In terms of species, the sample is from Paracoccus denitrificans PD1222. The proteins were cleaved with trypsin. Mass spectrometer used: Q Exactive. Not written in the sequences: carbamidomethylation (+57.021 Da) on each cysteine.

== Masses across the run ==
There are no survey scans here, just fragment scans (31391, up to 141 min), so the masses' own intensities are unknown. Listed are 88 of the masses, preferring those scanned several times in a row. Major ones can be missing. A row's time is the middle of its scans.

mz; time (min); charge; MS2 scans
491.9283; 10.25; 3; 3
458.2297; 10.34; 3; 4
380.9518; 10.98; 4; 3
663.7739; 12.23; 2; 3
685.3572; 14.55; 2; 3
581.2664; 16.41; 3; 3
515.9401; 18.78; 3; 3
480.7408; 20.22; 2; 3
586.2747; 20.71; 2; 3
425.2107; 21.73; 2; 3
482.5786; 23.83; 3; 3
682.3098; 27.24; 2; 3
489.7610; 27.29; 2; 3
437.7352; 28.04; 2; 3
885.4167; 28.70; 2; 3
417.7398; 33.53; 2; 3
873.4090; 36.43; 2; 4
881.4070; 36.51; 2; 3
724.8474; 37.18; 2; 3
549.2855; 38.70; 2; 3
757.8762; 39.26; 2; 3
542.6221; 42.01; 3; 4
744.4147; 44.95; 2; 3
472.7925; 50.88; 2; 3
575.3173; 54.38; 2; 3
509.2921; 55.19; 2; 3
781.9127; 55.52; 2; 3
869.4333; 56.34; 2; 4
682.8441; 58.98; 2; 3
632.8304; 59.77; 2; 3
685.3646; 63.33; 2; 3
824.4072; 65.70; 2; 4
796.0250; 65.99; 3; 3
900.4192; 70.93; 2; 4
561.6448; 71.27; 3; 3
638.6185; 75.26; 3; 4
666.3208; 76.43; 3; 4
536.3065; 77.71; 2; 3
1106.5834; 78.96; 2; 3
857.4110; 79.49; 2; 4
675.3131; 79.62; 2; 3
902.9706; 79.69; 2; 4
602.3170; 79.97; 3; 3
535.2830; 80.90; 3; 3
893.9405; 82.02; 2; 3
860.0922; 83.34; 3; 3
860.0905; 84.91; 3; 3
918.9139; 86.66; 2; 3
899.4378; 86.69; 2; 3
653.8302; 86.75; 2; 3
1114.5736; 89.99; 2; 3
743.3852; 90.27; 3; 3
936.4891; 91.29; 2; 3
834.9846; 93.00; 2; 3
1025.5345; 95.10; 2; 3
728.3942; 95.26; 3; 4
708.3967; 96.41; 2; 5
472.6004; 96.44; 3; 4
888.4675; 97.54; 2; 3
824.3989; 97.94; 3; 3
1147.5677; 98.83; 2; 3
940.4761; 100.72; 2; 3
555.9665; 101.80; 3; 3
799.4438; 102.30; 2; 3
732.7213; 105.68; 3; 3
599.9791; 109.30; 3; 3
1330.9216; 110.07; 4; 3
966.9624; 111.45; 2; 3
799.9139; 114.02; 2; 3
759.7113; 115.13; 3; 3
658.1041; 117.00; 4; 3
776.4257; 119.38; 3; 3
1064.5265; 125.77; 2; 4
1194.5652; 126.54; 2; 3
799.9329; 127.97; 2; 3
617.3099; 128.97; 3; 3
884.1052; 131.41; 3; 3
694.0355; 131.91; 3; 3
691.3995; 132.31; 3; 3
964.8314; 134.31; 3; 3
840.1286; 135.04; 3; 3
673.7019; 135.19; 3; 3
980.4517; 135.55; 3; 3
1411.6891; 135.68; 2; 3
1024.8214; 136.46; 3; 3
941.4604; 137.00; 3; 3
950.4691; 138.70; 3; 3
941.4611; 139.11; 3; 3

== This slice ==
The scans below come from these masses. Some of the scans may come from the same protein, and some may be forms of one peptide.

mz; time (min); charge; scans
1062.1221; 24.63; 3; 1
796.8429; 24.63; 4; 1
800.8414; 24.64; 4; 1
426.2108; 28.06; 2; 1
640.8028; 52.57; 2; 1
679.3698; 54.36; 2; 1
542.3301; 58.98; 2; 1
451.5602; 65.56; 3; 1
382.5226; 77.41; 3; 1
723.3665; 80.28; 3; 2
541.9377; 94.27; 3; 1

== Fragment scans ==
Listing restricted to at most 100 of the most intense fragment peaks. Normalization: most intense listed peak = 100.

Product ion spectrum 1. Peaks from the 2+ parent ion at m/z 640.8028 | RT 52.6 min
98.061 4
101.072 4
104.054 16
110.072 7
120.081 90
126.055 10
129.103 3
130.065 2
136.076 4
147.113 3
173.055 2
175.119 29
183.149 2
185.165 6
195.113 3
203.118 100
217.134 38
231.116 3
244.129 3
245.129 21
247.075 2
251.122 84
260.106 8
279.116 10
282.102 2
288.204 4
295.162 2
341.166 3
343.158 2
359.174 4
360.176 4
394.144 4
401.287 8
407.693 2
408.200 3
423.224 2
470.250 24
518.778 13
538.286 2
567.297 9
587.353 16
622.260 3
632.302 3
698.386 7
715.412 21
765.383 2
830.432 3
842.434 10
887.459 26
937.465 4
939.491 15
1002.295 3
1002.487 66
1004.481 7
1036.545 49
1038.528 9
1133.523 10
Peak assignments: Q immonium = 101.072, M immonium = 104.054, F immonium = 120.081, int. DG = 173.055, y1 = 175.119, int. MD = 247.075, a2 = 251.122, b2 = 279.116, y2 = 288.204, b3 = 394.144, y3 = 401.287, y5 = 587.353, y6-NH3 = 698.386, y6 = 715.412, y7 = 830.432, y8 = 887.459, y9 = 1002.487, y10 = 1133.523
Best match: FMDGDQGEILR (confident, 99%)
Looks chimeric with: FPPPPLAEQER [z=2] - b2 = 245.129, y5 = 632.302, y7 = 842.434, y8 = 939.491, y9 = 1036.545

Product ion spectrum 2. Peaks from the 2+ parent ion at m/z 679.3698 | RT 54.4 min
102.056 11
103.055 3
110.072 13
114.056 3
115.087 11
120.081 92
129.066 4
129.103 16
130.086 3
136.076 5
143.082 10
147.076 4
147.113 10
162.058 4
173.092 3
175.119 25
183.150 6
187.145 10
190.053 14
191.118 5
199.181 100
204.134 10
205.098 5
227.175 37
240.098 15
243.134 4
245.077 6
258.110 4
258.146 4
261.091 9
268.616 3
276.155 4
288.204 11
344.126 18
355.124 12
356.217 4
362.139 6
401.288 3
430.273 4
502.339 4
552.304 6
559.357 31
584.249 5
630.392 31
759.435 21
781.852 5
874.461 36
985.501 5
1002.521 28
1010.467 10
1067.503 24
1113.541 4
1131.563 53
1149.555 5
Peak assignments: E immonium = 102.056, int. AG = 129.066, y1 = 175.119, a2 = 199.181, b2 = 227.175, int. EQ-H2O = 240.098, int. IE = 243.134, int. DE = 245.077, int. EQ = 258.110, y2 = 288.204, b3 = 356.217, y3 = 401.288, y4 = 502.339, y5 = 559.357, y6 = 630.392, y7 = 759.435, y8 = 874.461, y9-NH3 = 985.501, y9 = 1002.521, y10-H2O = 1113.541, y10 = 1131.563
Best match: LIEQDEAGTILR (confident, 99%)

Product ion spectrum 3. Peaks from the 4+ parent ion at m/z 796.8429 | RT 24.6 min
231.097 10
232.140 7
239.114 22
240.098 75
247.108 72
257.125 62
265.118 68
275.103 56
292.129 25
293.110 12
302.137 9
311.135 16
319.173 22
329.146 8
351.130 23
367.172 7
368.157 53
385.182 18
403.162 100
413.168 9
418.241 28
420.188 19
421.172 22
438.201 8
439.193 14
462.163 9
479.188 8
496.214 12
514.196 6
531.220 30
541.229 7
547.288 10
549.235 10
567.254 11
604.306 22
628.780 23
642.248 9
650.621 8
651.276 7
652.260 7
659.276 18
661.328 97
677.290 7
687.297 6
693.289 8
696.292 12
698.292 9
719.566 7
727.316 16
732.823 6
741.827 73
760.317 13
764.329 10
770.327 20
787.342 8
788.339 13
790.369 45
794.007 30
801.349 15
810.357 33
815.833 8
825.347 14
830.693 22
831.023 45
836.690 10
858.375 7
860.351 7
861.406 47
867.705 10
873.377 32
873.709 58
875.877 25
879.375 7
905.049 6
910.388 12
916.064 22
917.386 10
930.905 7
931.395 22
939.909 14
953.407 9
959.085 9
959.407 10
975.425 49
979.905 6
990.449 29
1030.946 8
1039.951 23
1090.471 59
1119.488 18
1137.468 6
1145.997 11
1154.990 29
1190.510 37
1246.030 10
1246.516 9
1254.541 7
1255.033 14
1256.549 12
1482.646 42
Peak assignments: int. ET = 231.097, y2 = 232.140, int. QQ = 257.125, a2 = 265.118, b2-H2O = 275.103, int. YQ = 292.129, b2 = 293.110, int. AET = 302.137, int. QAE-H2O = 311.135, y3 = 319.173, int. QAE = 329.146, int. QQQ = 385.182, b3-H2O = 403.162, y4 = 418.241, int. YQQ = 420.188, b3 = 421.172, b4-H2O = 531.220, y5 = 547.288, b4 = 549.235, y6 = 604.306, y12++ = 628.780, y18+++ = 650.621, b5-H2O = 659.276, y7 = 661.328, b5 = 677.290, int. PEHEEA = 693.289, y20+++ = 727.316, y14-H2O++ = 732.823, y14++ = 741.827, y21+++ = 770.327, b6-H2O = 787.342, y8 = 790.369, y22+++ = 794.007, y15-H2O++ = 801.349, y15++ = 810.357, y23+++ = 836.690, b7-H2O = 858.375, y9 = 861.406, y16++ = 875.877, y24+++ = 879.375, y17-H2O++ = 930.905, y17-NH3++ = 931.395, y17++ = 939.909, y18++ = 975.425, y10 = 990.449, y19-H2O++ = 1030.946, y19++ = 1039.951, y20++ = 1090.471, y11 = 1119.488, y21-H2O++ = 1145.997, y21++ = 1154.990, y22++ = 1190.510, y23-NH3++ = 1246.030, y23++ = 1254.541, y23++ isotope = 1255.033, y12 = 1256.549, y14 = 1482.646
Best match: EYQQQQAETEAQMHPEHEEAEGGEVSGR (confident, 99%)

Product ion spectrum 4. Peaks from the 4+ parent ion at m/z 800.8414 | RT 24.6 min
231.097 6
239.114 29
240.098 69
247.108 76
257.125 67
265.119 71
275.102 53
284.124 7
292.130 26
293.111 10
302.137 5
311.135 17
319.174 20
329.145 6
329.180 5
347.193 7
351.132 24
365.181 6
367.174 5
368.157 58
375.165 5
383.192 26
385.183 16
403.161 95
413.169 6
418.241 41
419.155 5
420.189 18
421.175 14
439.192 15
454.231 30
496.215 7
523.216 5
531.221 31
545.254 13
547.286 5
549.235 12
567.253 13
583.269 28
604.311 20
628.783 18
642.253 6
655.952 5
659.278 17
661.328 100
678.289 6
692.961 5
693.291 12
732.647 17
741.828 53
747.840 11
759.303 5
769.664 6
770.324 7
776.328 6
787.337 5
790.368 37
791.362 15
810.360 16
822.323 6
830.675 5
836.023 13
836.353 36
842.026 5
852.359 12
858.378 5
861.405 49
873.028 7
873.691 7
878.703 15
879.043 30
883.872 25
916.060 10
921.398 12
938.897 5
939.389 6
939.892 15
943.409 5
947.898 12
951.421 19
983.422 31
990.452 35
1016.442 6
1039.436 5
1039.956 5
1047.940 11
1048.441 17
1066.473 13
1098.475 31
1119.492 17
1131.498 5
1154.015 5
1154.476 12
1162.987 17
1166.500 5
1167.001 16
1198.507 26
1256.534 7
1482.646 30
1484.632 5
Against scan 3, this peptide measures about 15.99 Da heavier. The peaks in common include that scan's y9, y10, y11, y12, y12++, y14, y14++ and y15++. Shifted by that mass, divided by the ion's charge: that scan's y16++ to 883.872, y17++ to 947.898, y18++ to 983.422, y18+++ to 655.952, y19++ to 1047.940.
Peak assignments: int. ET = 231.097, int. QQ = 257.125, a2 = 265.119, b2-H2O = 275.102, int. AET-H2O = 284.124, int. YQ = 292.130, b2 = 293.111, int. AET = 302.137, int. QAE-H2O = 311.135, y3 = 319.174, int. QAE = 329.145, int. QQQ = 385.183, b3-H2O = 403.161, y4 = 418.241, int. YQQ = 420.189, b3 = 421.175, b4-H2O = 531.221, y5 = 547.286, b4 = 549.235, y6 = 604.311, y12++ = 628.783, y18+++ = 655.952, b5-H2O = 659.278, y7 = 661.328, y13++ = 693.291, y20+++ = 732.647, y14++ = 741.828, b6-H2O = 787.337, y8 = 790.368, y15++ = 810.360, y23+++ = 842.026, b7-H2O = 858.378, y9 = 861.405, y16++ = 883.872, y17-H2O++ = 938.897, y17-NH3++ = 939.389, y17++ = 947.898, y18-CH4SO++ = 951.421, y18++ = 983.422, y10 = 990.452, y19-NH3++ = 1039.436, y19++ = 1047.940, y19++ isotope = 1048.441, y20-CH4SO++ = 1066.473, y20++ = 1098.475, y11 = 1119.492, y21-NH3++ = 1154.476, y21++ = 1162.987, y22++ = 1198.507, y12 = 1256.534, y14 = 1482.646
Best match: EYQQQQAETEAQM(ox)HPEHEEAEGGEVSGR (confident, 99%)

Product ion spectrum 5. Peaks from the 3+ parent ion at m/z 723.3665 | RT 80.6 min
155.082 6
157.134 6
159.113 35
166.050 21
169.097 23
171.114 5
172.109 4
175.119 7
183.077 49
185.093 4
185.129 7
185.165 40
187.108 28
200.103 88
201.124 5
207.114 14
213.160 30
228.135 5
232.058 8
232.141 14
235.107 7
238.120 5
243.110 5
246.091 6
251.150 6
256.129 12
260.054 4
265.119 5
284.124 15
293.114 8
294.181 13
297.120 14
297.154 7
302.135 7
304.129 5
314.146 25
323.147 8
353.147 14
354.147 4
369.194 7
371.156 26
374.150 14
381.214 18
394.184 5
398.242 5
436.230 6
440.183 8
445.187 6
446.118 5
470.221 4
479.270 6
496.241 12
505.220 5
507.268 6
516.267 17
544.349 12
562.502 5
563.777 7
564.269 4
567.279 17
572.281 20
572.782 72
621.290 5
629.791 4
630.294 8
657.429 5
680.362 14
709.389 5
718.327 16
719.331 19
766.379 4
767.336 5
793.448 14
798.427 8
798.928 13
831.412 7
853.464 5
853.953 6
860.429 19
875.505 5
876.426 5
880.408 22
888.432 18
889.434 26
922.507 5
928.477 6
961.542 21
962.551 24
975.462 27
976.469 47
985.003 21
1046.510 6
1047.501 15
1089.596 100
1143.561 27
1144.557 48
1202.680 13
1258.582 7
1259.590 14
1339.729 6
Peak assignments: a2 = 172.109, b2-NH3 = 183.077, b2 = 200.103, y2 = 294.181, b3-NH3 = 297.120, int. PAQ = 297.154, b3 = 314.146, int. GQH = 323.147, int. QNM = 374.150, y3 = 381.214, int. AGQH = 394.184, int. GQHL = 436.230, b4 = 445.187, y4 = 496.241, y5 = 567.279, y6 = 680.362, y7 = 793.448, y15++ = 798.427, y15++ isotope = 798.928, y16-NH3++ = 853.953, y18++ = 985.003, y10 = 1089.596, y11 = 1202.680, y12 = 1339.729
Best match: AQNMQAGQHLPAQLLADSFK (confident, 99%)

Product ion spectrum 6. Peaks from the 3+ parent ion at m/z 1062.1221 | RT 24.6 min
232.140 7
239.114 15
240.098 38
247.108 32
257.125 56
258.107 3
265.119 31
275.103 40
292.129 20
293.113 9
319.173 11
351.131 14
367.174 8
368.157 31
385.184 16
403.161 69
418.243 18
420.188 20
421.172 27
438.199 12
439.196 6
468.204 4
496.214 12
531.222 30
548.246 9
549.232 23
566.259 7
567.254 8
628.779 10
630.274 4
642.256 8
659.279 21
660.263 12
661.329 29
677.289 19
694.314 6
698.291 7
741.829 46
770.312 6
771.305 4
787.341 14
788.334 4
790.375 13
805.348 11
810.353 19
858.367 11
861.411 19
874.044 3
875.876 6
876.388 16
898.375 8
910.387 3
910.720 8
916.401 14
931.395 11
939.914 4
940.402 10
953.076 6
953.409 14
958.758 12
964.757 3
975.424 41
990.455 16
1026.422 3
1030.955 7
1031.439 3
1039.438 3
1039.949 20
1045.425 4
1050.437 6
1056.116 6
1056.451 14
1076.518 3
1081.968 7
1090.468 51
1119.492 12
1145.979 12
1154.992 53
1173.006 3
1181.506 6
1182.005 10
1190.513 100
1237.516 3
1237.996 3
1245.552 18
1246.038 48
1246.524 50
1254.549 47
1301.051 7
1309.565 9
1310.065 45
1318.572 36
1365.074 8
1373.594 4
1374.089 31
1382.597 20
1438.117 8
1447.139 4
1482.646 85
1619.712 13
The same neutral mass as scan 3, in a different charge state and at about the same time. Shared peaks include that scan's y16++, y17++, y18++, y19++, y20++, y21++, y22++ and y23++.
Peak assignments: y2 = 232.140, int. AEG-H2O = 240.098, int. QQ = 257.125, int. AEG = 258.107, a2 = 265.119, b2-H2O = 275.103, int. YQ = 292.129, b2 = 293.113, y3 = 319.173, int. QQQ = 385.184, b3-H2O = 403.161, y4 = 418.243, int. YQQ = 420.188, b3 = 421.172, int. AQMH = 468.204, b4-H2O = 531.222, int. YQQQ = 548.246, b4 = 549.232, y12++ = 628.779, b5-H2O = 659.279, b5-NH3 = 660.263, y7 = 661.329, b5 = 677.289, y14++ = 741.829, b6-H2O = 787.341, y8 = 790.375, b6 = 805.348, y15++ = 810.353, b7-H2O = 858.367, y9 = 861.411, y16++ = 875.876, b7 = 876.388, y17-NH3++ = 931.395, y17++ = 939.914, y26+++ = 964.757, y18++ = 975.424, y10 = 990.455, y19-NH3++ = 1031.439, y19++ = 1039.949, prec-H2O+++ = 1056.116, prec-NH3+++ = 1056.451, y20-NH3++ = 1081.968, y20++ = 1090.468, y11 = 1119.492, y21-H2O++ = 1145.979, y21++ = 1154.992, y22-H2O++ = 1181.506, y22-NH3++ = 1182.005, y22++ = 1190.513, y23-NH3++ = 1246.038, y23++ = 1254.549, y24-H2O++ = 1309.565, y24-NH3++ = 1310.065, y24++ = 1318.572, y25-H2O++ = 1373.594, y25-NH3++ = 1374.089, y25++ = 1382.597, y26-NH3++ = 1438.117, y14 = 1482.646, y15 = 1619.712
Best match: EYQQQQAETEAQMHPEHEEAEGGEVSGR (confident, 99%)

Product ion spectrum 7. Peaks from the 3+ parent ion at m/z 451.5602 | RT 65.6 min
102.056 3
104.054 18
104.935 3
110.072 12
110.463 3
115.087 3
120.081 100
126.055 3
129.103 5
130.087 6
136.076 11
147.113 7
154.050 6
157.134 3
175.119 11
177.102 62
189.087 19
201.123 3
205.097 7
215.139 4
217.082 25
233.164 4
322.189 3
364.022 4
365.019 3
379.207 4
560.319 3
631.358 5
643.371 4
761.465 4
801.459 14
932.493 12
Peak assignments: E immonium = 102.056, M immonium = 104.054, H immonium = 110.072, F immonium = 120.081, y1-H2O = 129.103, y1-NH3 = 130.087, Y immonium = 136.076, y1 = 147.113, a2 = 177.102, int. SE-CO = 189.087, b2 = 205.097, int. SE = 217.082, int. LAH = 322.189, int. GLAH = 379.207, y4 = 560.319, y5 = 631.358, y7 = 801.459, y8 = 932.493
Best match: GFSEMGLAHLYK (confident, 99%)

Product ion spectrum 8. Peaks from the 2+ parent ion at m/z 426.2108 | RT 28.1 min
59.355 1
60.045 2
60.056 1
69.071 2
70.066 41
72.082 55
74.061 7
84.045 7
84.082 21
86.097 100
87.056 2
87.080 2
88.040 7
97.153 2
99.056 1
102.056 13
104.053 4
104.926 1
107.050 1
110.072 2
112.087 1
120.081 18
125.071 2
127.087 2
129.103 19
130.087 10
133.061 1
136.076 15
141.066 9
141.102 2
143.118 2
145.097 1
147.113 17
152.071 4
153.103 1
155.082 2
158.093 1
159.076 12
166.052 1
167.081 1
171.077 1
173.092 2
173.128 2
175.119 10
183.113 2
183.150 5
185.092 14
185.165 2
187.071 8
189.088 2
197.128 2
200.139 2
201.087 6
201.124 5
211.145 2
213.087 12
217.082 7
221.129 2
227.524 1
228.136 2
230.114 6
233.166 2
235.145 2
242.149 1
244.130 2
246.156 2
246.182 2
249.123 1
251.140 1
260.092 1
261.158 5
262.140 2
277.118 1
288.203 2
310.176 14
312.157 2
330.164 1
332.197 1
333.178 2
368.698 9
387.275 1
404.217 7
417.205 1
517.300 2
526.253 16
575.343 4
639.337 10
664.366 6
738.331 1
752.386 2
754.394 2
Peak assignments: S immonium = 60.045, P immonium = 70.066, E-H2O immonium = 84.045, K-NH3 immonium = 84.082, L/I immonium = 86.097, a1 = 88.040, E immonium = 102.056, y1-H2O = 129.103, y1-NH3 = 130.087, Y immonium = 136.076, y1 = 147.113, int. LS-CO = 173.128, int. LS-H2O = 183.113, int. PL-CO = 183.150, a2 = 185.092, int. SE-CO = 189.088, int. LS = 201.124, int. PL = 211.145, b2 = 213.087, int. SE = 217.082, y2 = 310.176, int. LSE-H2O = 312.157, int. LSE = 330.164, y6++ = 368.698, prec-H2O++ = 417.205, y4 = 526.253, y5 = 639.337
Best match: DPLSEYK (probable, 95%)

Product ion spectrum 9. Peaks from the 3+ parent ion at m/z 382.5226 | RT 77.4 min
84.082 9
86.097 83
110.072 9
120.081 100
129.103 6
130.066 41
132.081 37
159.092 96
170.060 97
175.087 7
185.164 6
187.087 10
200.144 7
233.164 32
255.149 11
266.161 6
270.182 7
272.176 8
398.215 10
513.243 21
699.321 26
Peak assignments: K-NH3 immonium = 84.082, L/I immonium = 86.097, H immonium = 110.072, F immonium = 120.081, y1-H2O = 129.103, W immonium = 159.092, y2-H2O = 266.161, a2 = 272.176, y3 = 398.215, y4 = 513.243, y5 = 699.321
Best match: WLFWDNHK (probable, 90%)

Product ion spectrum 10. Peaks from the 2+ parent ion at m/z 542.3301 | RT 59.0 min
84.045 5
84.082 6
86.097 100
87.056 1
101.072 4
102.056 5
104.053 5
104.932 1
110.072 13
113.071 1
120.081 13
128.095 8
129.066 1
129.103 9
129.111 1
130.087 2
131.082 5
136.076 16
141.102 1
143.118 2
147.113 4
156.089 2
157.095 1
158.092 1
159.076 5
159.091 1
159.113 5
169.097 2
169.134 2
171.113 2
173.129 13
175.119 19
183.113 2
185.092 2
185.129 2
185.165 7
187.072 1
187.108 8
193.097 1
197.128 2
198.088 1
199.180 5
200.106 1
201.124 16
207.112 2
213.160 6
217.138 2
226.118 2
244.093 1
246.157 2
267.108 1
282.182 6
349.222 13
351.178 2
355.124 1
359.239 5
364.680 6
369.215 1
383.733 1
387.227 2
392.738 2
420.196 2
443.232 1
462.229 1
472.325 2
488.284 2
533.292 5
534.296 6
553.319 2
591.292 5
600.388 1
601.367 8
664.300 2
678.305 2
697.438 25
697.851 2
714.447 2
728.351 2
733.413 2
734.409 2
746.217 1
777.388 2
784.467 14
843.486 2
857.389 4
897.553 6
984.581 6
Peak assignments: Q-NH3 immonium = 84.045, L/I immonium = 86.097, Q immonium = 101.072, y1-NH3 = 158.092, a2 = 159.113, b2-H2O = 169.097, int. SL-CO = 173.129, y1 = 175.119, int. SL-H2O = 183.113, int. SP = 185.092, int. IA = 185.129, b2 = 187.108, int. SL = 201.124, int. PQ = 226.118, y2 = 246.157, b3-H2O = 282.182, y6++ = 349.222, y3 = 359.239, b4-H2O = 369.215, y7-H2O++ = 383.733, b4 = 387.227, y7++ = 392.738, y4 = 472.325, y5 = 600.388, y6 = 697.438, y7 = 784.467, y8 = 897.553, y9 = 984.581
Best match: VSLSPQIIAR (confident, 99%)

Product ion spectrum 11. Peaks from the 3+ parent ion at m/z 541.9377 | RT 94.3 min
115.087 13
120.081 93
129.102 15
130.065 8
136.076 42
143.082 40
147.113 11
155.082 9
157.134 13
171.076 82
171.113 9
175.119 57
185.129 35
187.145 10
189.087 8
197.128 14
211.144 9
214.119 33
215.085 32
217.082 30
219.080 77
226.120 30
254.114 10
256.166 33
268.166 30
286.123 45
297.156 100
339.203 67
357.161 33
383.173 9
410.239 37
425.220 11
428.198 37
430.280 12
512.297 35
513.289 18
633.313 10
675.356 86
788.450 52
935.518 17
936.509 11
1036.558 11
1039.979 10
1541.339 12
Peak assignments: F immonium = 120.081, Y immonium = 136.076, y1 = 175.119, int. AAA = 214.119, a2 = 219.080, y4 = 512.297, y5 = 675.356, y6 = 788.450, y7 = 935.518, y8 = 1036.558
Best match: DMQAAATFLYSHIR (probable, 90%)

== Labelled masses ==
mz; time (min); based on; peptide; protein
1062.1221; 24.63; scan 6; EYQQQQAETEAQMHPEHEEAEGGEVSGR; secA
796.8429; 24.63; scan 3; EYQQQQAETEAQMHPEHEEAEGGEVSGR; secA
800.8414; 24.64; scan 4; EYQQQQAETEAQM(ox)HPEHEEAEGGEVSGR; secA
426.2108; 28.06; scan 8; DPLSEYK; secA
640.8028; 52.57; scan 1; FMDGDQGEILR; Glutathione S-transferase, N-terminal domain (A1B609)
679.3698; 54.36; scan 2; LIEQDEAGTILR; Adenylyl cyclase class-3/4/guanylyl cyclase (A1B7Q0)
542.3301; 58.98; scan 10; VSLSPQIIAR; Transcriptional regulator, GntR family (A1B6K9)
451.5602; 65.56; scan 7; GFSEMGLAHLYK; Adenylyl cyclase class-3/4/guanylyl cyclase (A1B7Q0)
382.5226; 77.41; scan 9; WLFWDNHK; Glutathione S-transferase, N-terminal domain (A1B609)
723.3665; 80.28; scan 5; AQNMQAGQHLPAQLLADSFK; Transcriptional regulator, GntR family (A1B6K9)
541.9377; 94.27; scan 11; DMQAAATFLYSHIR; Transcriptional regulator, GntR family (A1B6K9)

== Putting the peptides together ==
- Scans 1 and 9: 2 peptides of Glutathione S-transferase, N-terminal domain (Pden_2869, A1B609). These scans cover residues 81-99 of its 213 residues.
- Scans 2 and 7: 2 peptides of Adenylyl cyclase class-3/4/guanylyl cyclase (Pden_3473, A1B7Q0). These scans cover residues 35-46 and 436-447 of its 596 residues.
- Scans 3, 4, 6 and 8: 2 peptides of Protein translocase subunit SecA (secA, A1B592). These scans cover residues 792-798 and 837-864 of its 901 residues.
- Scans 5, 10 and 11: 3 peptides of Transcriptional regulator, GntR family (Pden_3072, A1B6K9). These scans cover residues 4-13, 20-39 and 266-279 of its 290 residues.